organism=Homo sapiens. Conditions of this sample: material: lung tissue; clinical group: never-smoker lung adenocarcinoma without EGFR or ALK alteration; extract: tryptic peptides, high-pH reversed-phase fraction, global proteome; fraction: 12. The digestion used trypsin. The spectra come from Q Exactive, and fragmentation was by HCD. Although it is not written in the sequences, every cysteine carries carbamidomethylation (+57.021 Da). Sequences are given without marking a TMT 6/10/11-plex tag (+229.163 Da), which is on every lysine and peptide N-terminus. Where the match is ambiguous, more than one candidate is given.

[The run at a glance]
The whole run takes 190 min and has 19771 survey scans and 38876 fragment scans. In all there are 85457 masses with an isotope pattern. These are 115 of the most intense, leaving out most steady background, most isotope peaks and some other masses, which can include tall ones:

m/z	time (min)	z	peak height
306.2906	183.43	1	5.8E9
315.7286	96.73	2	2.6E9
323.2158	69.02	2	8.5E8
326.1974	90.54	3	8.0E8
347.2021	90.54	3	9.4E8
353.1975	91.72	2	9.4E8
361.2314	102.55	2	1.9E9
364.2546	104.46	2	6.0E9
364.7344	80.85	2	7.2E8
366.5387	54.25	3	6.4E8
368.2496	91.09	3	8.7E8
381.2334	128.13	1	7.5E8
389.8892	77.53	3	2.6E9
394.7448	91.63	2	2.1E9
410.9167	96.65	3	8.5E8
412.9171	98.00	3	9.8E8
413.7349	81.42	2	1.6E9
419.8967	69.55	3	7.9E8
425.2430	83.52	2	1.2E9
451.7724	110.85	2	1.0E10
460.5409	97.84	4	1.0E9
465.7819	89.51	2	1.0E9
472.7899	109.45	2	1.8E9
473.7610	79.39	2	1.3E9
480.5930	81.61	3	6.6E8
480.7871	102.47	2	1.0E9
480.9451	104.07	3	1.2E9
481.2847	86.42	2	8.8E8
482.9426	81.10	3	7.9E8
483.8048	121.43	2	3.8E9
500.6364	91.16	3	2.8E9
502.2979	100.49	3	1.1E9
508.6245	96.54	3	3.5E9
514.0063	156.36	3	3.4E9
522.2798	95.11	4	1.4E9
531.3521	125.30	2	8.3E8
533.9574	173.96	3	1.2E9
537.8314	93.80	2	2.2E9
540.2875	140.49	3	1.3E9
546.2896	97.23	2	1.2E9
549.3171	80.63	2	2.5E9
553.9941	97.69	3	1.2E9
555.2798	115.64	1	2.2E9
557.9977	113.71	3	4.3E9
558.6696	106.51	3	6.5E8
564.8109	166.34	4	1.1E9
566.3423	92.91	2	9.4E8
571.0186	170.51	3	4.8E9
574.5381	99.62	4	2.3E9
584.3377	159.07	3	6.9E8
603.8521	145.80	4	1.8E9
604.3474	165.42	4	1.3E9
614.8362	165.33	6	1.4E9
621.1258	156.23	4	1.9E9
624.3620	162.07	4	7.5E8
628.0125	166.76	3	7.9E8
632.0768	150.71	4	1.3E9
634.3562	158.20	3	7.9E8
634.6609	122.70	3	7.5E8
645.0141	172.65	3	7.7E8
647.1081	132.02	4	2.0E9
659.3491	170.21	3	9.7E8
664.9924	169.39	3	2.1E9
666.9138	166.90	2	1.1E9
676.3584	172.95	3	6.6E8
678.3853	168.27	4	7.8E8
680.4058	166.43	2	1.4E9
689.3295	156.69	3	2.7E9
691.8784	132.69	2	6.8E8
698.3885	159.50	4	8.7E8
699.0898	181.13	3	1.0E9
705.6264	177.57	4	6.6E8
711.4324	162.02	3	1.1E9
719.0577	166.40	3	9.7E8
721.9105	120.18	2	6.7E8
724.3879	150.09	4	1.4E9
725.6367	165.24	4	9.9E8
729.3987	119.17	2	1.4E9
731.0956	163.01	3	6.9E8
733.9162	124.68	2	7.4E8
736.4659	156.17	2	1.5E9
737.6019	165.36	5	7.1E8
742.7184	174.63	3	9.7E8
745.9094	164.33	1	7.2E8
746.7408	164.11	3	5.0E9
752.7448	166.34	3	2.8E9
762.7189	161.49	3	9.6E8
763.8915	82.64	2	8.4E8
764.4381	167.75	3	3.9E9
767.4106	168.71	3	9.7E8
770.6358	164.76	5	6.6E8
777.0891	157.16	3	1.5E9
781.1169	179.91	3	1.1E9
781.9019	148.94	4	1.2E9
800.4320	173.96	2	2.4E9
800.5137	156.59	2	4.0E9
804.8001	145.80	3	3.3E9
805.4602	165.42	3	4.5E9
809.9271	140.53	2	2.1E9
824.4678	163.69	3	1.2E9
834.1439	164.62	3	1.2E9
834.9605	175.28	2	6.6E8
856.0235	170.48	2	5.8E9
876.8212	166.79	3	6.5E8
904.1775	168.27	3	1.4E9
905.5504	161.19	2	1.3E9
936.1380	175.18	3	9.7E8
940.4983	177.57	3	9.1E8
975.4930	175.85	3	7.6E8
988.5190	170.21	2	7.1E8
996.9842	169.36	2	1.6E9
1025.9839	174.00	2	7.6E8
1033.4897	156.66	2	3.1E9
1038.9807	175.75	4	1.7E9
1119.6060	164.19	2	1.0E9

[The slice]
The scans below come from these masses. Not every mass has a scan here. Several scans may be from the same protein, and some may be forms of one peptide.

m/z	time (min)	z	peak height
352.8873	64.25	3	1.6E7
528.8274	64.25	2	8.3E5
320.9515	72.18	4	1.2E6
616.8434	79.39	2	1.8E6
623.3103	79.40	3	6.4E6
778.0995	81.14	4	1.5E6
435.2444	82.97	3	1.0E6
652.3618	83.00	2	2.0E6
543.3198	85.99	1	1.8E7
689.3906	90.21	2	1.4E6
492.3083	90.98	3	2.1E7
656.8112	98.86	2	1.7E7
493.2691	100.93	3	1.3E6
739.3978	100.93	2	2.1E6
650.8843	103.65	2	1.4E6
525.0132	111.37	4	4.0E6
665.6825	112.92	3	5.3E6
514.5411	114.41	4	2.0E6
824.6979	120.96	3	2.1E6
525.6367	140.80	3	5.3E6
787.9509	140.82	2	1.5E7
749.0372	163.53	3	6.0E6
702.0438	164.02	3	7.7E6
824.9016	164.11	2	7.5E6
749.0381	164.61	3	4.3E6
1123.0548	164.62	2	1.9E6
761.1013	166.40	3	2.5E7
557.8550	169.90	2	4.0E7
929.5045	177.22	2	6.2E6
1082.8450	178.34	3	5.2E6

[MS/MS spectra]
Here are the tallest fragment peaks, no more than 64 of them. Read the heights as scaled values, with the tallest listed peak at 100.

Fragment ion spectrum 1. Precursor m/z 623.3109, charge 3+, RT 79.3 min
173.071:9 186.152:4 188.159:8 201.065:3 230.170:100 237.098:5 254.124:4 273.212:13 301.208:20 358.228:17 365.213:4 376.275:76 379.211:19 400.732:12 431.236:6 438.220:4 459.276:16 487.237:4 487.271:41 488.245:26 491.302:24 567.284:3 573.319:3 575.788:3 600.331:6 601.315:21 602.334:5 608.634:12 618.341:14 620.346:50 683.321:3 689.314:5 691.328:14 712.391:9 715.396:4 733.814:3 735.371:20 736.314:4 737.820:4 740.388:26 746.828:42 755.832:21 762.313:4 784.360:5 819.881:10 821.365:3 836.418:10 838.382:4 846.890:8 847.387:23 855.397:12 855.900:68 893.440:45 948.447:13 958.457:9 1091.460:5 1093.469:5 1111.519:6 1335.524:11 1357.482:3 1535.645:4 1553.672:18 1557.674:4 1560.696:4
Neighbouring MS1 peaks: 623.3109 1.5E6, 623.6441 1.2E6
Candidates, best first:
1) AGENRW[Dioxidation]GTDEDK - 90%
Ions assigned:
* 230.17 = cleaved tag
* 273.21 = a(1)
* 301.21 = b(1)
* 358.23 = b(2)
* 376.28 = y(1)
* 379.21 = b(5)^2
* 438.22 = y(6)-H2O^2
* 459.28 = a(3)
* 487.27 = b(3)
* 488.25 = b(6)^2
* 491.30 = y(2)
* 567.28 = b(8)^2
* 573.32 = a(4)
* 601.32 = b(4)
* 602.33 = y(3)-H2O
* 620.35 = y(3)
* 689.31 = b(10)^2
* 691.33 = y(9)^2
* 735.37 = y(4)
* 737.82 = b(11)-H2O^2
* 740.39 = b(5)-NH3
* 746.83 = b(11)^2
* 784.36 = y(11)^2
* 836.42 = y(5)
* 893.44 = y(6)
* 958.46 = b(6)-NH3
* 1111.52 = y(7)

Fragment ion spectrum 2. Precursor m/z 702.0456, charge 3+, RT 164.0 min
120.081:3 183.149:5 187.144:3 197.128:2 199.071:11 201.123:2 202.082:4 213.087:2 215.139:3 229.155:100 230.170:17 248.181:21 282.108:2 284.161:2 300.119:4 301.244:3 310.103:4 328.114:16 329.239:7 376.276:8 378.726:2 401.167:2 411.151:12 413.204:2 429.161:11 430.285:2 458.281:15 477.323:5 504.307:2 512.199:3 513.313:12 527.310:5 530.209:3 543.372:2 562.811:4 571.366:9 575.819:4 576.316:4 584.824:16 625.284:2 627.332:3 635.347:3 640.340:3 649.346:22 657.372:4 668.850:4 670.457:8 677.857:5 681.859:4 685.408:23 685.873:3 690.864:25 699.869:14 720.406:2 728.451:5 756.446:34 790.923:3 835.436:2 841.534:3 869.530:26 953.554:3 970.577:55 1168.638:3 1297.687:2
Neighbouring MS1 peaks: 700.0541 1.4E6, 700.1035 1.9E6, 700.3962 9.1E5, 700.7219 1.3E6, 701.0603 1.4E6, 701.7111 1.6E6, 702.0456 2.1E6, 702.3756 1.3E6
Candidates, best first: not identified

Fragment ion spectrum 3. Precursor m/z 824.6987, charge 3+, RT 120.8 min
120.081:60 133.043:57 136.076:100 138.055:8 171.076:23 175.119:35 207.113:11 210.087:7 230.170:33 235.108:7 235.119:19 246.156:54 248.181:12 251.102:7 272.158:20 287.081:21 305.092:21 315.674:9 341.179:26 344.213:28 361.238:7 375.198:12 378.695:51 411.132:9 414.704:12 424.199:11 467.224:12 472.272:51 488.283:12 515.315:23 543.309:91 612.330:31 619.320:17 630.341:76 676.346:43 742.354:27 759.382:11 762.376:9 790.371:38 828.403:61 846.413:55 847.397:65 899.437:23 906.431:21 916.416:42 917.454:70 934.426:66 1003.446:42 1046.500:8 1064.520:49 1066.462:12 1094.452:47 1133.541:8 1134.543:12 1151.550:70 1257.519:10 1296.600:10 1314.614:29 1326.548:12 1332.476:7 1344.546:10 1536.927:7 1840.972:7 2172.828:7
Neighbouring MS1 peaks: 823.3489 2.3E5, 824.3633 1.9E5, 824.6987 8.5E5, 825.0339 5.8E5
Candidates, best first:
1) NQASCGSCYSFASM[Oxidation]GMLEAR - 90%
Ions assigned:
* 120.08 = immonium F
* 133.04 = immonium C(cam)
* 136.08 = immonium Y
* 175.12 = y(1)
* 207.11 = internal SF-CO
* 230.17 = cleaved tag
* 235.11 = internal SF
* 246.16 = y(2)
* 251.10 = internal YS
* 287.08 = internal SCG-H2O
* 305.09 = internal SCG
* 344.21 = b(1)
* 375.20 = y(3)
* 411.13 = internal SCY
* 472.27 = b(2)
* 488.28 = y(4)
* 515.32 = a(3)
* 543.31 = b(3)
* 612.33 = b(4)-H2O
* 619.32 = y(5)
* 630.34 = b(4)
* 676.35 = y(6)
* 759.38 = y(7)-CH4SO
* 762.38 = a(5)
* 790.37 = b(5)
* 846.41 = y(8)-CH4SO
* 847.40 = b(6)
* 906.43 = a(7)
* 916.42 = b(7)-H2O
* 917.45 = y(9)-CH4SO
* 934.43 = b(7)
* 1064.52 = y(10)-CH4SO
* 1066.46 = a(8)
* 1094.45 = b(8)
* 1151.55 = y(11)-CH4SO
* 1257.52 = b(9)
* 1314.61 = y(12)-CH4SO
* 1326.55 = b(10)-H2O
* 1344.55 = b(10)

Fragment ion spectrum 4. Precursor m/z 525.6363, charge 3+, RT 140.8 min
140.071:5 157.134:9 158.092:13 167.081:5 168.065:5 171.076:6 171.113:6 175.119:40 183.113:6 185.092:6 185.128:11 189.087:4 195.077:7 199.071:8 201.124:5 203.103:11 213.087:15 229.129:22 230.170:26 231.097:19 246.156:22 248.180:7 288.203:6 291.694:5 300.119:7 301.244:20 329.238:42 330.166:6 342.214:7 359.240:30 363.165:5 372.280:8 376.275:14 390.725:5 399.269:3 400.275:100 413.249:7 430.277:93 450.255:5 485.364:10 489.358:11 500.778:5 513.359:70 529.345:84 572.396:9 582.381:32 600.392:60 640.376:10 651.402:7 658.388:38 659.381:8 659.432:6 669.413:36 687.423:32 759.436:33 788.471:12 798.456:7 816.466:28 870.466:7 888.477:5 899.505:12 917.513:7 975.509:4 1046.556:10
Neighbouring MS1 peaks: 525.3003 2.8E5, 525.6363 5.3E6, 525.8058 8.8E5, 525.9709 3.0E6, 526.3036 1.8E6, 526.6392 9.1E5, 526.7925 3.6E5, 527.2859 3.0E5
Candidates, best first:
1) VALSSETEVALAR - 99%
Ions assigned:
* 157.13 = internal AL-CO
* 158.09 = y(1)-NH3
* 171.11 = internal VA
* 175.12 = y(1)
* 183.11 = internal LS-H2O
* 185.13 = internal AL
* 201.12 = internal LS
* 203.10 = internal ET-CO
* 213.09 = internal ET-H2O
* 229.13 = y(2)-NH3
* 230.17 = cleaved tag
* 231.10 = internal ET
* 246.16 = y(2)
* 301.24 = a(1)
* 329.24 = b(1)
* 330.17 = internal TEV
* 342.21 = y(3)-NH3
* 359.24 = y(3)
* 372.28 = a(2)
* 400.28 = b(2)
* 413.25 = y(4)-NH3
* 430.28 = y(4)
* 485.36 = a(3)
* 513.36 = b(3)
* 529.35 = y(5)
* 572.40 = a(4)
* 582.38 = b(4)-H2O
* 600.39 = b(4)
* 640.38 = y(6)-H2O
* 658.39 = y(6)
* 659.43 = a(5)
* 669.41 = b(5)-H2O
* 687.42 = b(5)
* 759.44 = y(7)
* 788.47 = a(6)
* 798.46 = b(6)-H2O
* 816.47 = b(6)
* 870.47 = y(8)-H2O
* 888.48 = y(8)
* 899.51 = b(7)-H2O
* 917.51 = b(7)
* 975.51 = y(9)
* 1046.56 = b(8)

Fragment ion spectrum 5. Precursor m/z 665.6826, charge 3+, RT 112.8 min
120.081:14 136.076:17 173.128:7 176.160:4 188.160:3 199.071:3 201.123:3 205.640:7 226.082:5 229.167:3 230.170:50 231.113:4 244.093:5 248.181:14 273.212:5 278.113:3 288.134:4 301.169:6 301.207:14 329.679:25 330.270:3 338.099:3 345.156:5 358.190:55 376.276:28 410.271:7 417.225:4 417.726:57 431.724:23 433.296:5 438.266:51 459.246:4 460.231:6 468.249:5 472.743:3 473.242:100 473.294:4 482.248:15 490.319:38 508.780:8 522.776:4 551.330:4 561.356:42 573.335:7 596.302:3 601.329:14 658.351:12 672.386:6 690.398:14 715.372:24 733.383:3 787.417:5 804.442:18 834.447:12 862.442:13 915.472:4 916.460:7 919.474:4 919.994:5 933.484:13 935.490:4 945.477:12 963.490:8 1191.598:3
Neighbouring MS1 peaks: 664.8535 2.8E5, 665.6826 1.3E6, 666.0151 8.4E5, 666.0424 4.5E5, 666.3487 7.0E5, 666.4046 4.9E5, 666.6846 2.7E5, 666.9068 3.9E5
Candidates, best first:
1) AHYGGFTVQ[Deamidated]NEANK - 99%
Ions assigned:
* 120.08 = immonium F
* 136.08 = immonium Y
* 173.13 = internal TV-CO
* 201.12 = internal TV
* 230.17 = cleaved tag
* 244.09 = internal Q[Deamidated]N
* 273.21 = a(1)
* 278.11 = internal YGG
* 301.17 = b(3)^2
* 301.21 = b(1)
* 329.68 = b(4)^2
* 358.19 = b(5)^2
* 376.28 = y(1)
* 410.27 = a(2)
* 431.72 = b(6)^2
* 438.27 = b(2)
* 473.24 = b(7)-H2O^2
* 473.29 = y(2)-NH3
* 482.25 = b(7)^2
* 490.32 = y(2)
* 522.78 = b(8)-H2O^2
* 561.36 = y(3)
* 573.34 = a(3)
* 596.30 = b(9)^2
* 601.33 = b(3)
* 658.35 = b(4)
* 672.39 = y(4)-H2O
* 690.40 = y(4)
* 715.37 = b(5)
* 787.42 = y(5)-NH3
* 804.44 = y(5)
* 834.45 = a(6)
* 862.44 = b(6)
* 915.47 = y(6)-H2O
* 916.46 = y(6)-NH3
* 933.48 = y(6)
* 935.49 = a(7)
* 945.48 = b(7)-H2O
* 963.49 = b(7)
* 1191.60 = b(9)

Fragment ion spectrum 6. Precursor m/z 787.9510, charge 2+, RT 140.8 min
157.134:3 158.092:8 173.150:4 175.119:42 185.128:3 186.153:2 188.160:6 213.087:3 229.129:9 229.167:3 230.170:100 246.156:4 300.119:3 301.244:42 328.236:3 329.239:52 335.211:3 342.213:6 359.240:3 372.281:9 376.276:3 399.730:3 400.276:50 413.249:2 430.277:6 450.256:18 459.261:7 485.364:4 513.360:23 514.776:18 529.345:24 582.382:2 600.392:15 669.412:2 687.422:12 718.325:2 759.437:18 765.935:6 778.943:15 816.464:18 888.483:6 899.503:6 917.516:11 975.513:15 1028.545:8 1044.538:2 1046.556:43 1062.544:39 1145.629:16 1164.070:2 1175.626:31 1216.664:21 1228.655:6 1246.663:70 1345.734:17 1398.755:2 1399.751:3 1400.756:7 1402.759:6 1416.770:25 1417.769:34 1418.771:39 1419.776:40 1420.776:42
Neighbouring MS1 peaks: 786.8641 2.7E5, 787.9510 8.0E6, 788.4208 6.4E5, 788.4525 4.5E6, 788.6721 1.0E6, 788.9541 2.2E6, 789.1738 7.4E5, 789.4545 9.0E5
Same neutral mass as scan 4, in a different charge state and at about the same time. Recurring here: scan 4's y(1), y(2), y(3), y(4), y(5), y(7), y(8) and y(9).
Candidates, best first:
1) VALSSETEVALAR - 99%
Ions assigned:
* 157.13 = internal AL-CO
* 158.09 = y(1)-NH3
* 175.12 = y(1)
* 185.13 = internal AL
* 229.13 = y(2)-NH3
* 230.17 = cleaved tag
* 246.16 = y(2)
* 301.24 = a(1)
* 329.24 = b(1)
* 342.21 = y(3)-NH3
* 359.24 = y(3)
* 372.28 = a(2)
* 400.28 = b(2)
* 413.25 = y(4)-NH3
* 430.28 = y(4)
* 485.36 = a(3)
* 513.36 = b(3)
* 529.35 = y(5)
* 582.38 = b(4)-H2O
* 600.39 = b(4)
* 669.41 = b(5)-H2O
* 687.42 = b(5)
* 759.44 = y(7)
* 778.94 = precursor-H2O^2
* 816.46 = b(6)
* 888.48 = y(8)
* 899.50 = b(7)-H2O
* 917.52 = b(7)
* 975.51 = y(9)
* 1028.55 = b(8)-H2O
* 1044.54 = y(10)-H2O
* 1046.56 = b(8)
* 1062.54 = y(10)
* 1145.63 = b(9)
* 1175.63 = y(11)
* 1216.66 = b(10)
* 1228.66 = y(12)-H2O
* 1246.66 = y(12)

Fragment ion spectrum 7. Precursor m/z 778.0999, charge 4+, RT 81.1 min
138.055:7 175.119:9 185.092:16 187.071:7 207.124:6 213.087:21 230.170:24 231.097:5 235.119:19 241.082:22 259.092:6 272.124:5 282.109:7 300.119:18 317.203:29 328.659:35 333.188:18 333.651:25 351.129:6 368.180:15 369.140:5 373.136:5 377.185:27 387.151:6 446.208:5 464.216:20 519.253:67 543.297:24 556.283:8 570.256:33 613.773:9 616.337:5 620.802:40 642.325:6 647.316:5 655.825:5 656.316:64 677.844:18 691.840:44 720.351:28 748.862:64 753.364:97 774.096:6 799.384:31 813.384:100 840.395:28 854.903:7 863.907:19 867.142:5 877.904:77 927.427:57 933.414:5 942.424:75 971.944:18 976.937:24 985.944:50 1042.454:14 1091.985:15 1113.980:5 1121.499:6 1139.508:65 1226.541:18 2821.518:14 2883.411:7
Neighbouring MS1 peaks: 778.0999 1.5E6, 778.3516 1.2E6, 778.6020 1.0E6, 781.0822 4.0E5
Candidates, best first:
1) SPEGPREEEAAGGEEESPDSSPHGEASR - 99%
Ions assigned:
* 175.12 = y(1)
* 185.09 = internal SP
* 187.07 = internal EG
* 207.12 = internal PH-CO
* 213.09 = internal PD
* 230.17 = cleaved tag
* 231.10 = internal EE-CO
* 235.12 = internal PH
* 241.08 = internal EE-H2O
* 259.09 = internal EE
* 272.12 = internal EAA
* 282.11 = internal SPD-H2O
* 300.12 = internal SPD
* 317.20 = b(1)
* 328.66 = y(6)^2
* 333.19 = y(3)
* 368.18 = y(7)-H2O^2
* 373.14 = internal GGEE
* 377.19 = y(7)^2
* 387.15 = internal SPDS
* 464.22 = y(9)^2
* 519.25 = y(5)
* 543.30 = b(3)
* 556.28 = b(8)^2
* 570.26 = y(11)^2
* 613.77 = y(12)^2
* 620.80 = b(9)^2
* 647.32 = b(10)-H2O^2
* 656.32 = y(6)
* 691.84 = b(11)^2
* 720.35 = b(12)^2
* 748.86 = b(13)^2
* 753.36 = y(7)
* 813.38 = b(14)^2
* 840.40 = y(8)
* 877.90 = b(15)^2
* 927.43 = y(9)
* 933.41 = b(16)-H2O^2
* 942.42 = b(16)^2
* 976.94 = b(17)-H2O^2
* 985.94 = b(17)^2
* 1042.45 = y(10)
* 1091.99 = b(19)^2
* 1121.50 = y(11)-H2O
* 1139.51 = y(11)
* 1226.54 = y(12)

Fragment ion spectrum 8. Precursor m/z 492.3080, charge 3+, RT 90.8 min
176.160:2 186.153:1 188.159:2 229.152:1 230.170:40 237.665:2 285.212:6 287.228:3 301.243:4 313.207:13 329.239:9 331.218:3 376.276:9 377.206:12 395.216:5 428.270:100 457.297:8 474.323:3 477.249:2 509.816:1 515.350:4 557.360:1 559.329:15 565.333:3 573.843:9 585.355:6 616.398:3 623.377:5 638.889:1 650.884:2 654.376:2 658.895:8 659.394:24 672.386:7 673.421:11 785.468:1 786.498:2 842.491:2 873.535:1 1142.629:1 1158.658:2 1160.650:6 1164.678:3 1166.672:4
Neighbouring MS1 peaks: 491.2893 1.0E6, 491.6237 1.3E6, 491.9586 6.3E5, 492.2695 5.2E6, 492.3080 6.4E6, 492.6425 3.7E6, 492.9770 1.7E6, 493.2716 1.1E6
Candidates, best first:
1) VQQSLGTRK - 99%
Ions assigned:
* 230.17 = cleaved tag
* 301.24 = a(1)
* 329.24 = b(1)
* 376.28 = y(1)
* 457.30 = b(2)
* 509.82 = y(7)^2
* 515.35 = y(2)-NH3
* 557.36 = a(3)
* 565.33 = y(8)-NH3^2
* 573.84 = y(8)^2
* 585.36 = b(3)
* 616.40 = y(3)-NH3
* 654.38 = b(4)-H2O
* 672.39 = b(4)
* 673.42 = y(4)-NH3
* 785.47 = b(5)
* 786.50 = y(5)-NH3
* 842.49 = b(6)
* 873.54 = y(6)-NH3

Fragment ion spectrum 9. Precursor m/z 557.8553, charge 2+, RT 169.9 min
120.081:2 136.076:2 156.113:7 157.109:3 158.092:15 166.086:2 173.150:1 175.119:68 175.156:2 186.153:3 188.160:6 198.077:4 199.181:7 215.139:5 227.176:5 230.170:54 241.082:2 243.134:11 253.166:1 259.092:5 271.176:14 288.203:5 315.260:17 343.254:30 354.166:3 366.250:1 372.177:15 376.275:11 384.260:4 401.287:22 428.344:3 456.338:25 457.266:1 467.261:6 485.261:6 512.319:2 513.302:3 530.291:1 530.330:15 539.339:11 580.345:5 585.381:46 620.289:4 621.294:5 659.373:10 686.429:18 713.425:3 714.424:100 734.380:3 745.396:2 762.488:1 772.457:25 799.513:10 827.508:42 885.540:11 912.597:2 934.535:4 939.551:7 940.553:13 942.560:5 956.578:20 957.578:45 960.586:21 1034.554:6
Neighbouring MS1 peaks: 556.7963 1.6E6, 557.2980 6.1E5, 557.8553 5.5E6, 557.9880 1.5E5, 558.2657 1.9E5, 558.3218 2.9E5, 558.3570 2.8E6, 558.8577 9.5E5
Candidates, best first:
1) LLEELLR - 65%
2) ILEELLR - 25%
Ions assigned, taking the likeliest candidate:
* 157.11 = y(1)-H2O
* 158.09 = y(1)-NH3
* 175.12 = y(1)
* 199.18 = internal LL-CO
* 215.14 = internal LE-CO
* 227.18 = internal LL
* 230.17 = cleaved tag
* 241.08 = internal EE-H2O
* 243.13 = internal LE
* 259.09 = internal EE
* 271.18 = y(2)-NH3
* 288.20 = y(2)
* 315.26 = a(1)
* 343.25 = b(1)
* 354.17 = internal LEE-H2O
* 372.18 = internal LEE
* 384.26 = y(3)-NH3
* 401.29 = y(3)
* 428.34 = a(2)
* 456.34 = b(2)
* 485.26 = internal LEEL
* 512.32 = y(4)-H2O
* 513.30 = y(4)-NH3
* 530.33 = y(4)
* 585.38 = b(3)
* 659.37 = y(5)
* 686.43 = a(4)
* 714.42 = b(4)
* 772.46 = y(6)
* 799.51 = a(5)
* 827.51 = b(5)

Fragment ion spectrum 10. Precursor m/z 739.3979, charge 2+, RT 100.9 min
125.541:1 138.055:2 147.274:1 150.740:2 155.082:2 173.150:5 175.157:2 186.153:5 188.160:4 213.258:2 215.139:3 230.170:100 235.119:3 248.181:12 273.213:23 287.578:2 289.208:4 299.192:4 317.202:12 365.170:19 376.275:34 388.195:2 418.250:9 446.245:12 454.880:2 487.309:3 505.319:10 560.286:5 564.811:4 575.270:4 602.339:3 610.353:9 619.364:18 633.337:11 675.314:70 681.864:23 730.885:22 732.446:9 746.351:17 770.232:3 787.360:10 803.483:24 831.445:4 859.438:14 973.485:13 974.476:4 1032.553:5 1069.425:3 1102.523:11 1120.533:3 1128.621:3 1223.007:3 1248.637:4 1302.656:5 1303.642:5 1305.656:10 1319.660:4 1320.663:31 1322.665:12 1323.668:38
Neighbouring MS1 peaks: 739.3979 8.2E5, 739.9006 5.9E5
Candidates, best first:
1) SENDALNEK - 99%
Ions assigned:
* 230.17 = cleaved tag
* 289.21 = a(1)
* 317.20 = b(1)
* 376.28 = y(1)
* 418.25 = a(2)
* 446.25 = b(2)
* 487.31 = y(2)-H2O
* 505.32 = y(2)
* 560.29 = b(3)
* 602.34 = y(3)-NH3
* 619.36 = y(3)
* 675.31 = b(4)
* 730.89 = precursor-NH3^2
* 732.45 = y(4)
* 746.35 = b(5)
* 803.48 = y(5)
* 831.45 = a(6)
* 859.44 = b(6)
* 973.49 = b(7)
* 1032.55 = y(7)
* 1102.52 = b(8)

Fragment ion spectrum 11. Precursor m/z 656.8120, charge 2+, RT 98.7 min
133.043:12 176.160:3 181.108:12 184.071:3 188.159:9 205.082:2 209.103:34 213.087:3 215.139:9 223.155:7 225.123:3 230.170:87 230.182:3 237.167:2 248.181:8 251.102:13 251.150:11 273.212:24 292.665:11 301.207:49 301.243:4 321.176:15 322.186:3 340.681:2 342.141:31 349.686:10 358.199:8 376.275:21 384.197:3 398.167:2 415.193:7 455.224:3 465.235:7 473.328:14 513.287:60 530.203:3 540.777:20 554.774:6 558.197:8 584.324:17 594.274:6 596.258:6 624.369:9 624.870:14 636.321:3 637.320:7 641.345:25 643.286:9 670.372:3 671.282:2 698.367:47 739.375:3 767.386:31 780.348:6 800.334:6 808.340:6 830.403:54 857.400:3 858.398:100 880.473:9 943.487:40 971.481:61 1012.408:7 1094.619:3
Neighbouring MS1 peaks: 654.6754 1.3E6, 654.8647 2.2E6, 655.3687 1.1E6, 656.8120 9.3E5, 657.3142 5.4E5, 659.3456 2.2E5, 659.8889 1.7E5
Candidates, best first:
1) APDAGGCLHAD - 99%
Ions assigned:
* 133.04 = immonium C(cam)
* 181.11 = internal HA-CO
* 205.08 = y(2)
* 209.10 = internal HA
* 213.09 = internal PD
* 223.16 = internal LH-CO
* 230.17 = cleaved tag
* 251.15 = internal LH
* 273.21 = a(1)
* 301.21 = b(1)
* 322.19 = internal LHA
* 342.14 = y(3)
* 398.17 = internal PDAGG
* 455.22 = y(4)
* 513.29 = b(3)
* 554.77 = b(9)^2
* 558.20 = internal PDAGGC
* 584.32 = b(4)
* 641.35 = b(5)
* 670.37 = a(6)
* 698.37 = b(6)
* 800.33 = y(8)
* 830.40 = a(7)
* 858.40 = b(7)
* 943.49 = a(8)
* 971.48 = b(8)
* 1012.41 = y(10)

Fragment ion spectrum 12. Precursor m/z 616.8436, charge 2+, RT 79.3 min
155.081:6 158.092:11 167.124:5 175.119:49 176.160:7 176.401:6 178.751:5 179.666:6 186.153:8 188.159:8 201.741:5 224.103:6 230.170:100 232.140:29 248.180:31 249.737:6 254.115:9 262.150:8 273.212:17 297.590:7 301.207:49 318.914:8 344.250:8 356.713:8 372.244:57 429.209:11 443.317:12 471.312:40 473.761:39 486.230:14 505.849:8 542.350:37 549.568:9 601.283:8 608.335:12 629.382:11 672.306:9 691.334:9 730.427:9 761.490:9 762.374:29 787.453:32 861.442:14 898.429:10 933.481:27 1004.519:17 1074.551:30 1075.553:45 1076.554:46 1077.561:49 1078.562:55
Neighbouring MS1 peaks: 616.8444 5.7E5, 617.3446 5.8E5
Candidates, best first:
1) AAVASTGPSSR - 99%
Ions assigned:
* 155.08 = internal GP
* 158.09 = y(1)-NH3
* 175.12 = y(1)
* 230.17 = cleaved tag
* 262.15 = y(2)
* 273.21 = a(1)
* 301.21 = b(1)
* 344.25 = a(2)
* 372.24 = b(2)
* 429.21 = y(4)-NH3
* 443.32 = a(3)
* 471.31 = b(3)
* 486.23 = y(5)-NH3
* 542.35 = b(4)
* 608.34 = precursor-NH3^2
* 629.38 = b(5)
* 691.33 = y(7)
* 730.43 = b(6)
* 762.37 = y(8)
* 787.45 = b(7)
* 861.44 = y(9)

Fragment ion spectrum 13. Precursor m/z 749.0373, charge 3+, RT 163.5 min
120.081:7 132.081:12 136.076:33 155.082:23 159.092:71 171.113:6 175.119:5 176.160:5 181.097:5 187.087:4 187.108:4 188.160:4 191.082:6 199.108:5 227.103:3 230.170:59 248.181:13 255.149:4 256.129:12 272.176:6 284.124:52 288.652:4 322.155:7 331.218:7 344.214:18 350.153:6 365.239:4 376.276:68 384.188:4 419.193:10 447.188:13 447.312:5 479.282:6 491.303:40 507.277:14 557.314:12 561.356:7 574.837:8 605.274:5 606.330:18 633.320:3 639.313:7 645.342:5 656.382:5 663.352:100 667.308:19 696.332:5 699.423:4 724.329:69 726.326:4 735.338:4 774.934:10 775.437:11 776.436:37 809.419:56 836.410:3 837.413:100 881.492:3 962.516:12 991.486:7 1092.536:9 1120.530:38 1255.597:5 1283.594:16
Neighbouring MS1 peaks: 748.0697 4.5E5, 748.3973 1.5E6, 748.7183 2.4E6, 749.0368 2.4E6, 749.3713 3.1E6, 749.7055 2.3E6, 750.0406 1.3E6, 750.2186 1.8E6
Candidates, best first:
1) NYCGLPGEYWLGN[Deamidated]DK - 99%
Ions assigned:
* 136.08 = immonium Y
* 155.08 = internal PG
* 159.09 = immonium W
* 171.11 = internal GL
* 230.17 = cleaved tag
* 284.12 = internal PGE
* 322.16 = internal YW-CO
* 344.21 = b(1)
* 350.15 = internal YW
* 376.28 = y(1)
* 447.19 = internal PGEY
* 479.28 = a(2)
* 491.30 = y(2)
* 507.28 = b(2)
* 606.33 = y(3)
* 639.31 = a(3)
* 645.34 = y(4)-H2O
* 663.35 = y(4)
* 667.31 = b(3)
* 696.33 = y(10)-NH3^2
* 724.33 = b(4)
* 776.44 = y(5)
* 809.42 = a(5)
* 837.41 = b(5)
* 962.52 = y(6)
* 991.49 = b(7)
* 1092.54 = a(8)
* 1120.53 = b(8)
* 1255.60 = a(9)
* 1283.59 = b(9)

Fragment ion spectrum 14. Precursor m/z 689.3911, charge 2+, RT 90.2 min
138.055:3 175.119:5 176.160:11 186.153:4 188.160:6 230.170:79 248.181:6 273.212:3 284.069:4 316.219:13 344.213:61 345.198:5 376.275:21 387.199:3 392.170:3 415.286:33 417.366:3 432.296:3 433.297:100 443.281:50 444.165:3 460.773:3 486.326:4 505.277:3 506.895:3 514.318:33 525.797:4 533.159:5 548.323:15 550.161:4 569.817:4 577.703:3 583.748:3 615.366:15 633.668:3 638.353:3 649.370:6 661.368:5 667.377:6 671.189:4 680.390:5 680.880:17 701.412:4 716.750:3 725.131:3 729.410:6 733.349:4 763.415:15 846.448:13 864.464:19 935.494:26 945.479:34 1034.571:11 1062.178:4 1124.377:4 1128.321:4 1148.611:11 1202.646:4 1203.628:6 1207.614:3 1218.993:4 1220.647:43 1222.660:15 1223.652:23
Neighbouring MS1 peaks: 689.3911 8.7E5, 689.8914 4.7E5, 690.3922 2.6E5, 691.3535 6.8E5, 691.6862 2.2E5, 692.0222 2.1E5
Candidates, best first:
1) NVATNTDGK - 99%
Ions assigned:
* 230.17 = cleaved tag
* 316.22 = a(1)
* 344.21 = b(1)
* 376.28 = y(1)
* 415.29 = a(2)
* 433.30 = y(2)
* 443.28 = b(2)
* 486.33 = a(3)
* 514.32 = b(3)
* 548.32 = y(3)
* 615.37 = b(4)
* 649.37 = y(4)
* 680.39 = precursor-H2O^2
* 680.88 = precursor-NH3^2
* 701.41 = a(5)
* 729.41 = b(5)
* 763.42 = y(5)
* 846.45 = y(6)-H2O
* 864.46 = y(6)
* 935.49 = y(7)
* 945.48 = b(7)
* 1034.57 = y(8)

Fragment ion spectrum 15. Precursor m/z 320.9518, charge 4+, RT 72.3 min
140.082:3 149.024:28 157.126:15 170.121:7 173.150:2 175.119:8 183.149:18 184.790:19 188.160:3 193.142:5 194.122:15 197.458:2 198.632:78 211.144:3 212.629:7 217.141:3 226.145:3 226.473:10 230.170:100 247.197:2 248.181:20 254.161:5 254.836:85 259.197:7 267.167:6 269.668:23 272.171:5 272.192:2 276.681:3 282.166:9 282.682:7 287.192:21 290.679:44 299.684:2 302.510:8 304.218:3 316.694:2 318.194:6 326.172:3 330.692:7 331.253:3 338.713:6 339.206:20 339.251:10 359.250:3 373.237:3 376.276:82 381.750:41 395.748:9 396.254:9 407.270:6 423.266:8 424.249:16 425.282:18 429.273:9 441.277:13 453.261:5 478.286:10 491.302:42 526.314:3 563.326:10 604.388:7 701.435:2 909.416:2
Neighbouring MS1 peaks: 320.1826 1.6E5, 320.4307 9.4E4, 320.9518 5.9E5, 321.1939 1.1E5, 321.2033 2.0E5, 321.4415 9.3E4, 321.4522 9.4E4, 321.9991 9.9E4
Candidates, best first:
1) GHRPLDK - 99%
Ions assigned:
* 194.12 = b(3)^3
* 212.63 = b(2)^2
* 226.47 = b(4)^3
* 230.17 = cleaved tag
* 259.20 = a(1)
* 282.17 = b(3)-NH3^2
* 287.19 = b(1)
* 290.68 = b(3)^2
* 302.51 = b(6)^3
* 316.69 = precursor-NH3^4
* 326.17 = internal PLD
* 330.69 = b(4)-NH3^2
* 339.21 = b(4)^2
* 359.25 = y(1)-NH3
* 376.28 = y(1)
* 395.75 = b(5)^2
* 396.25 = a(2)
* 424.25 = b(2)
* 429.27 = y(5)^2
* 453.26 = b(6)^2
* 491.30 = y(2)
* 563.33 = b(3)-NH3
* 604.39 = y(3)
* 701.44 = y(4)

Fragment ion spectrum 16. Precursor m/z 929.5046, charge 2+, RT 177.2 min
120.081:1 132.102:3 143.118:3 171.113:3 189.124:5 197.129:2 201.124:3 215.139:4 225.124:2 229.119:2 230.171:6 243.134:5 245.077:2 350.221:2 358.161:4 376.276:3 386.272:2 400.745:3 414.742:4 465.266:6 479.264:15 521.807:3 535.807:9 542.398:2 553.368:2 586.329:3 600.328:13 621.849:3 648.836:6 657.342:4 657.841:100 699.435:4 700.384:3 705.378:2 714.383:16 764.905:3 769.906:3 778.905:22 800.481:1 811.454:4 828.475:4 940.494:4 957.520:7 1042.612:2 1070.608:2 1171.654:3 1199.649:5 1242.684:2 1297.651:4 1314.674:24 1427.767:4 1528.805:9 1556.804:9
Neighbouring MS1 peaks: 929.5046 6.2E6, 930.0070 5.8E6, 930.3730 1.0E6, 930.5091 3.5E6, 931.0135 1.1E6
Candidates, best first:
1) RALEEELEDLELGL - 99%
Ions assigned:
* 132.10 = y(1)
* 171.11 = y(2)-H2O
* 189.12 = y(2)
* 201.12 = internal DL-CO
* 215.14 = internal LE-CO
* 225.12 = internal LE-H2O
* 229.12 = internal DL
* 230.17 = cleaved tag
* 243.13 = internal LE
* 245.08 = internal ED
* 358.16 = internal LED
* 386.27 = b(1)
* 535.81 = b(7)^2
* 542.40 = a(3)
* 553.37 = b(3)-NH3
* 600.33 = b(8)^2
* 648.84 = b(9)-H2O^2
* 657.84 = b(9)^2
* 699.44 = b(4)
* 705.38 = b(10)-H2O^2
* 714.38 = b(10)^2
* 769.91 = b(11)-H2O^2
* 778.91 = b(11)^2
* 800.48 = a(5)
* 811.45 = b(5)-NH3
* 828.48 = b(5)
* 940.49 = b(6)-NH3
* 957.52 = b(6)
* 1042.61 = a(7)
* 1070.61 = b(7)
* 1171.65 = a(8)
* 1199.65 = b(8)
* 1297.65 = b(9)-NH3
* 1314.67 = b(9)
* 1427.77 = b(10)
* 1528.81 = a(11)
* 1556.80 = b(11)

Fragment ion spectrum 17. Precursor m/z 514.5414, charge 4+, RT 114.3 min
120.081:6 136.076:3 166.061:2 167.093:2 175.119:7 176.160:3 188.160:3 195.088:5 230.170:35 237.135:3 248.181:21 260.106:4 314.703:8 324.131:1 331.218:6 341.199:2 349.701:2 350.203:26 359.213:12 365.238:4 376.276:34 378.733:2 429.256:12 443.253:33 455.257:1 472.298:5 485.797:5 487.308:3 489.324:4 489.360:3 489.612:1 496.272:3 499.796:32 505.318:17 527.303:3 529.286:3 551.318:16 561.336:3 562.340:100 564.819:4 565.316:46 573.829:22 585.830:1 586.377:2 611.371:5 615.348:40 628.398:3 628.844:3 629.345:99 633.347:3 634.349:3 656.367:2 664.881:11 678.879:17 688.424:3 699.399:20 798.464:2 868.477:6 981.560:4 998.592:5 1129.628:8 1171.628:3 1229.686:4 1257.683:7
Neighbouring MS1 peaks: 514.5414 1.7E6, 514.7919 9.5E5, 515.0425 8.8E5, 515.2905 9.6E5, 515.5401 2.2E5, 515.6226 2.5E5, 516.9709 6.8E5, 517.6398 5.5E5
Candidates, best first:
1) ELRQELMQVHGEK - 99%
Ions assigned:
* 167.09 = internal HG-CO
* 195.09 = internal HG
* 230.17 = cleaved tag
* 237.14 = internal VH
* 260.11 = internal MQ
* 314.70 = b(3)^2
* 324.13 = internal HGE
* 331.22 = a(1)
* 341.20 = y(4)-H2O^2
* 350.20 = y(4)^2
* 359.21 = b(1)
* 376.28 = y(1)
* 378.73 = b(4)^2
* 443.25 = b(5)^2
* 455.26 = y(6)-NH3^2
* 472.30 = b(2)
* 487.31 = y(2)-H2O
* 499.80 = b(6)^2
* 505.32 = y(2)
* 529.29 = y(7)^2
* 562.34 = y(3)
* 565.32 = b(7)^2
* 585.83 = y(8)^2
* 611.37 = b(3)-NH3
* 628.40 = b(3)
* 629.35 = b(8)^2
* 678.88 = b(9)^2
* 699.40 = y(4)
* 798.46 = y(5)
* 868.48 = b(5)-NH3
* 981.56 = b(6)-NH3
* 998.59 = b(6)
* 1129.63 = b(7)
* 1229.69 = a(8)
* 1257.68 = b(8)

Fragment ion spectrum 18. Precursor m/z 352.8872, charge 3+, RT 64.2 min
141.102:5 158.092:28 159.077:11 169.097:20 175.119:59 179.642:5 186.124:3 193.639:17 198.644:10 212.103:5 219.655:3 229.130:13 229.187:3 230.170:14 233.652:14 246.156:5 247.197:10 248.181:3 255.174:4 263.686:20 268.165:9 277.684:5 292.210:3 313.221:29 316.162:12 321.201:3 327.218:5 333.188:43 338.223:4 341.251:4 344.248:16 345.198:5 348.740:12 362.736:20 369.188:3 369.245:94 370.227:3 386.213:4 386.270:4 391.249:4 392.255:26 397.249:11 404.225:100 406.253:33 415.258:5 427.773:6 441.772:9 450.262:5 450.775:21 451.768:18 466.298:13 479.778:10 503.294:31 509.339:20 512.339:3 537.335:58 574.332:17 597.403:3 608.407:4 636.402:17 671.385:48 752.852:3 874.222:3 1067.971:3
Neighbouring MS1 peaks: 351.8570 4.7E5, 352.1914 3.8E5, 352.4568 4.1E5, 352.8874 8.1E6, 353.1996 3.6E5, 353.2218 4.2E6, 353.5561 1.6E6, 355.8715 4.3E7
Candidates, best first:
1) RPAVASAR - 99%
Ions assigned:
* 141.10 = internal PA-CO
* 158.09 = y(1)-NH3
* 159.08 = internal AS
* 169.10 = internal PA
* 175.12 = y(1)
* 193.64 = b(1)^2
* 229.13 = y(2)-NH3
* 230.17 = cleaved tag
* 233.65 = b(2)-NH3^2
* 246.16 = y(2)
* 268.17 = internal PAV
* 277.68 = b(3)^2
* 316.16 = y(3)-NH3
* 327.22 = b(4)^2
* 333.19 = y(3)
* 362.74 = b(5)^2
* 386.21 = y(4)-H2O
* 386.27 = b(1)
* 397.25 = b(6)-H2O^2
* 404.23 = y(4)
* 406.25 = b(6)^2
* 441.77 = b(7)^2
* 466.30 = b(2)-NH3
* 503.29 = y(5)
* 537.34 = b(3)-NH3
* 574.33 = y(6)
* 636.40 = b(4)-NH3
* 671.39 = y(7)

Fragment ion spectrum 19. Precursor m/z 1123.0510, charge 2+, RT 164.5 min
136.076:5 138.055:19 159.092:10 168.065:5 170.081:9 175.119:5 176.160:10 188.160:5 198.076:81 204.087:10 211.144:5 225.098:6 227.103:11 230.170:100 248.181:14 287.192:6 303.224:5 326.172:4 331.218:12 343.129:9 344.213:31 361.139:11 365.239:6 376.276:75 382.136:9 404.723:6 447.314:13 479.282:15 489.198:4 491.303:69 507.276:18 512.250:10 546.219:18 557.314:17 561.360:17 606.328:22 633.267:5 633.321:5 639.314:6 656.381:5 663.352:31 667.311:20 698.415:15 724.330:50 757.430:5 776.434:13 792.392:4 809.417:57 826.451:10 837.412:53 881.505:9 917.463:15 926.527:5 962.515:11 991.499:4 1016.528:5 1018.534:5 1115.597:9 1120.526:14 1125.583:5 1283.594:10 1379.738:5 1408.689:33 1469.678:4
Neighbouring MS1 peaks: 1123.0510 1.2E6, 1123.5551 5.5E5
Same neutral mass as scan 13, in a different charge state. Recurring here: scan 13's b(8), b(9), y(1), y(2), y(3), y(4), y(5) and y(6).
Candidates, best first:
1) NYCGLPGEYWLGN[Deamidated]DK - 99%
Ions assigned:
* 136.08 = immonium Y
* 159.09 = immonium W
* 211.14 = internal LP
* 230.17 = cleaved tag
* 344.21 = b(1)
* 376.28 = y(1)
* 479.28 = a(2)
* 491.30 = y(2)
* 507.28 = b(2)
* 606.33 = y(3)
* 633.27 = internal PGEYW
* 639.31 = a(3)
* 663.35 = y(4)
* 667.31 = b(3)
* 724.33 = b(4)
* 776.43 = y(5)
* 809.42 = a(5)
* 837.41 = b(5)
* 962.52 = y(6)
* 991.50 = b(7)
* 1120.53 = b(8)
* 1125.58 = y(7)
* 1283.59 = b(9)
* 1408.69 = y(10)
* 1469.68 = b(10)

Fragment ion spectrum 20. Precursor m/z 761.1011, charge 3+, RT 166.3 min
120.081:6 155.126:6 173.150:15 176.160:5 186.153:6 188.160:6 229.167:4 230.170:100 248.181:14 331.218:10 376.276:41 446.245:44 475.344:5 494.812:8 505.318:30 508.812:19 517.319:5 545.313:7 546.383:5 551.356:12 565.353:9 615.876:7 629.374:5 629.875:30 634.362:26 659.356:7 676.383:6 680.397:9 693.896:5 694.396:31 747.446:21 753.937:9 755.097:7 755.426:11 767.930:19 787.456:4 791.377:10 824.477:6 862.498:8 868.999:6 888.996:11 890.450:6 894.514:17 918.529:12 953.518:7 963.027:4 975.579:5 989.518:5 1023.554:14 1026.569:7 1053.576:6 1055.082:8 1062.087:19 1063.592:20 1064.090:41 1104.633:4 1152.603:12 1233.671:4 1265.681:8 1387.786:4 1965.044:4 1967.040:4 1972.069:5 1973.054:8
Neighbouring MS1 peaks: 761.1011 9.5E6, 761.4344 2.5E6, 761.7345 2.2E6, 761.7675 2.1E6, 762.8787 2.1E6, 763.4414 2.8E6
Candidates, best first:
1) TDVNKIEEFLEEK - 99%
Ions assigned:
* 120.08 = immonium F
* 230.17 = cleaved tag
* 331.22 = b(1)
* 376.28 = y(1)
* 446.25 = b(2)
* 505.32 = y(2)
* 508.81 = b(5)^2
* 517.32 = a(3)
* 545.31 = b(3)
* 565.35 = b(6)^2
* 629.88 = b(7)^2
* 634.36 = y(3)
* 659.36 = b(4)
* 694.40 = b(8)^2
* 747.45 = y(4)
* 755.10 = precursor-H2O^3
* 755.43 = precursor-NH3^3
* 767.93 = b(9)^2
* 824.48 = b(10)^2
* 869.00 = y(10)^2
* 889.00 = b(11)^2
* 894.51 = y(5)
* 918.53 = y(11)^2
* 953.52 = b(12)^2
* 1023.55 = y(6)
* 1152.60 = y(7)
* 1265.68 = y(8)
* 1387.79 = b(8)

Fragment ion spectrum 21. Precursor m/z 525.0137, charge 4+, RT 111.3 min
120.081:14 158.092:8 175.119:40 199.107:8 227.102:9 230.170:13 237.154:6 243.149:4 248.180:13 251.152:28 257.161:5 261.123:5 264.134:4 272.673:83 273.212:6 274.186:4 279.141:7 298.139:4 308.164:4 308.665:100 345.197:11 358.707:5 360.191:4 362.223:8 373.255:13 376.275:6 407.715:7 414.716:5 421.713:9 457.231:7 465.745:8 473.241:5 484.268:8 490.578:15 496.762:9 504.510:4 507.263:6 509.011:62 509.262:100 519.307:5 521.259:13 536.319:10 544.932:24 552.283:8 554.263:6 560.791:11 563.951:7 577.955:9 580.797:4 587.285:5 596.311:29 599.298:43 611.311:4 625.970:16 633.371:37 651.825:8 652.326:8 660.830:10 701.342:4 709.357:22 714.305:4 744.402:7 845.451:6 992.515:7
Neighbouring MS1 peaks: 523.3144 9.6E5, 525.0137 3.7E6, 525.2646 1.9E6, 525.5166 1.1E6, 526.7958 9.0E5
Candidates, best first:
1) DRDPEAQFEM[Oxidation]PYVVR - 99%
Ions assigned:
* 120.08 = immonium F
* 158.09 = y(1)-NH3
* 175.12 = y(1)
* 230.17 = cleaved tag
* 251.15 = b(2)^2
* 257.16 = y(2)-NH3
* 274.19 = y(2)
* 298.14 = internal PEA
* 308.67 = b(3)^2
* 345.20 = b(1)
* 360.19 = internal PYV
* 373.26 = y(3)
* 421.71 = b(5)^2
* 457.23 = b(6)^2
* 484.27 = b(2)-NH3
* 509.01 = precursor-CH4SO^4
* 509.26 = precursor-CH4SO^4 iso1
* 521.26 = b(7)^2
* 536.32 = y(4)
* 599.30 = b(3)-NH3
* 633.37 = y(5)
* 845.45 = y(7)-CH4SO
* 992.52 = y(8)-CH4SO

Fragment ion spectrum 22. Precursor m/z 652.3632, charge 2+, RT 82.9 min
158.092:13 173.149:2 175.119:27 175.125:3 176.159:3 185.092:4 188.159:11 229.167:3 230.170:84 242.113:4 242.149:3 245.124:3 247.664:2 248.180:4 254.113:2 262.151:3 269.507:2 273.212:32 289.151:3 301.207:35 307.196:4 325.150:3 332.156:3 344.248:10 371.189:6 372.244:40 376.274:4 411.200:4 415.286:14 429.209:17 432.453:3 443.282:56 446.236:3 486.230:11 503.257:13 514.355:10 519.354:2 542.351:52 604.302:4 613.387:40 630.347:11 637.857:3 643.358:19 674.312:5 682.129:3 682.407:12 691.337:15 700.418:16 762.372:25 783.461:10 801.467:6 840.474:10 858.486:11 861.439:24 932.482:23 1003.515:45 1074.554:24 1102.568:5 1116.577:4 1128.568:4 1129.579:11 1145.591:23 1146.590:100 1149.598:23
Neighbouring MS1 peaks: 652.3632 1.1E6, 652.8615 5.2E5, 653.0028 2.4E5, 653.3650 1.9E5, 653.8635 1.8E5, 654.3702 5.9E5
Against scan 12, the neutral mass is about 71.04 Da heavier. Shared peaks include that scan's b(1), b(2), y(1), y(2), y(7), y(8) and y(9). Shifted by that mass: scan 12's b(3) to 542.35 (b(4) here), b(4) to 613.39 (b(5) here), b(5) to 700.42 (b(6) here), b(6) to 801.47 (b(7) here), b(7) to 858.49 (b(8) here).
Candidates, best first:
1) AAAVASTGPSSR - 99%
Ions assigned:
* 158.09 = y(1)-NH3
* 175.12 = y(1)
* 185.09 = internal PS
* 230.17 = cleaved tag
* 242.11 = internal GPS
* 242.15 = internal AAV
* 245.12 = y(2)-NH3
* 262.15 = y(2)
* 273.21 = a(1)
* 301.21 = b(1)
* 332.16 = y(3)-NH3
* 344.25 = a(2)
* 372.24 = b(2)
* 415.29 = a(3)
* 429.21 = y(4)-NH3
* 443.28 = b(3)
* 446.24 = y(4)
* 486.23 = y(5)-NH3
* 503.26 = y(5)
* 514.36 = a(4)
* 542.35 = b(4)
* 604.30 = y(6)
* 613.39 = b(5)
* 643.36 = precursor-H2O^2
* 674.31 = y(7)-NH3
* 682.41 = b(6)-H2O
* 691.34 = y(7)
* 700.42 = b(6)
* 762.37 = y(8)
* 783.46 = b(7)-H2O
* 801.47 = b(7)
* 840.47 = b(8)-H2O
* 858.49 = b(8)
* 861.44 = y(9)
* 932.48 = y(10)
* 1003.52 = y(11)

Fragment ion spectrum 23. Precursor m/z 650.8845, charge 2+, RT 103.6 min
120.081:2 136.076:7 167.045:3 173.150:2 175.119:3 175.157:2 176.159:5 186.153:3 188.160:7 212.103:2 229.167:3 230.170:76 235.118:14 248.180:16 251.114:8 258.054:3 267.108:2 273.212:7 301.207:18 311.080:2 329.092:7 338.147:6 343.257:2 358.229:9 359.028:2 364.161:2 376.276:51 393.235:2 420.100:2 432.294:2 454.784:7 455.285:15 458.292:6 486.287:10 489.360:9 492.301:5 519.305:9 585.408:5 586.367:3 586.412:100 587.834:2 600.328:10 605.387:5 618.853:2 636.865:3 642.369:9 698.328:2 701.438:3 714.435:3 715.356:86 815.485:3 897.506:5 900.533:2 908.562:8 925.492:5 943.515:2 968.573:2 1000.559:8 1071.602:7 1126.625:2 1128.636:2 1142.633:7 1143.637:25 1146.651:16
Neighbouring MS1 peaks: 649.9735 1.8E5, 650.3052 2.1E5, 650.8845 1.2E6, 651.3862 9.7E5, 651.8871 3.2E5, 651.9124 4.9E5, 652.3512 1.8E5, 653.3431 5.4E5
Candidates, best first:
1) AGQNDPLK - 99%
Ions assigned:
* 230.17 = cleaved tag
* 273.21 = a(1)
* 301.21 = b(1)
* 358.23 = b(2)
* 376.28 = y(1)
* 458.29 = a(3)
* 486.29 = b(3)
* 489.36 = y(2)
* 586.41 = y(3)
* 600.33 = b(4)
* 642.37 = precursor-NH3^2
* 698.33 = b(5)-NH3
* 701.44 = y(4)
* 715.36 = b(5)
* 815.49 = y(5)
* 925.49 = b(7)
* 1000.56 = y(7)

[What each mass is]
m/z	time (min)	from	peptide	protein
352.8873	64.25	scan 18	RPAVASAR	MAP4
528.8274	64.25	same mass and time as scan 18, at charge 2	RPAVASAR	MAP4
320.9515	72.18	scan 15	GHRPLDK	FGB
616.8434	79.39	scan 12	AAVASTGPSSR	MAP4
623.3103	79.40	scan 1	AGENRW[Dioxidation]GTDEDK	ANXA3
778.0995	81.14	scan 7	SPEGPREEEAAGGEEESPDSSPHGEASR	CLIC6
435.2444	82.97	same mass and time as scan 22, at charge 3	AAAVASTGPSSR	MAP4
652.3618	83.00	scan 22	AAAVASTGPSSR	MAP4
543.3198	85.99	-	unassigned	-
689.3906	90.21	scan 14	NVATNTDGK	FGB
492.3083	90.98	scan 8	VQQSLGTRK	BZW2
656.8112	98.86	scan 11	APDAGGCLHAD	FGB
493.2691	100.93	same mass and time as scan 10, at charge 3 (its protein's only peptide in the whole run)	SENDALNEK	MTUS1 (rests on one peptide)
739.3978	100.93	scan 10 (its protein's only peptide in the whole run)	SENDALNEK	MTUS1 (rests on one peptide)
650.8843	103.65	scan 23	AGQNDPLK	MAP4
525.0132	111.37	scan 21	DRDPEAQFEM[Oxidation]PYVVR	PRMT5
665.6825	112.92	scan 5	AHYGGFTVQ[Deamidated]NEANK	FGB
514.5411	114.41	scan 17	ELRQELMQVHGEK	GOLGA3
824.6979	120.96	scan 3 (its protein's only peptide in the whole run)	NQASCGSCYSFASM[Oxidation]GMLEAR	CTSC (rests on one peptide)
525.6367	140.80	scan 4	VALSSETEVALAR	MAP4
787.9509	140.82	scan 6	VALSSETEVALAR	MAP4
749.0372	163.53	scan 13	NYCGLPGEYWLGN[Deamidated]DK	FGB
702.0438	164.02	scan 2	unassigned	-
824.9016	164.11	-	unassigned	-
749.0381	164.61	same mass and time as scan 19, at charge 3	NYCGLPGEYWLGN[Deamidated]DK	FGB
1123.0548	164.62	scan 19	NYCGLPGEYWLGN[Deamidated]DK	FGB
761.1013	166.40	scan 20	TDVNKIEEFLEEK	CLIC6
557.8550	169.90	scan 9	LLEELLR (I or L uncertain)	GOLGA3 (or a close relative)
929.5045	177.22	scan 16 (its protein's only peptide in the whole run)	RALEEELEDLELGL	PYM1 (rests on one peptide)
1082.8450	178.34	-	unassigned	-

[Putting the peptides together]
- Scans 4, 6, 12, 18, 22 and 23: 5 peptides of Microtubule-associated protein 4 (MAP4, P27816). These scans cover residues 166-173, 436-448, 755-762 and 813-824 of its 1152 residues.
- Scans 5, 11, 13, 14, 15 and 19: 5 peptides of Fibrinogen beta chain (FGB, P02675). These scans cover residues 45-51, 89-99, 305-328 and 354-367 of its 491 residues.
- Scans 7 and 20: 2 peptides of Chloride intracellular channel protein 6 (CLIC6, Q96NY7). These scans cover residues 377-404 and 538-550 of its 704 residues.
- Scans 9 and 17: 2 peptides of Golgin subfamily A member 3 (GOLGA3, Q08378). These scans cover residues 882-894 and 1409-1415 of its 1498 residues. 1 of the peptides could also come from a close relative.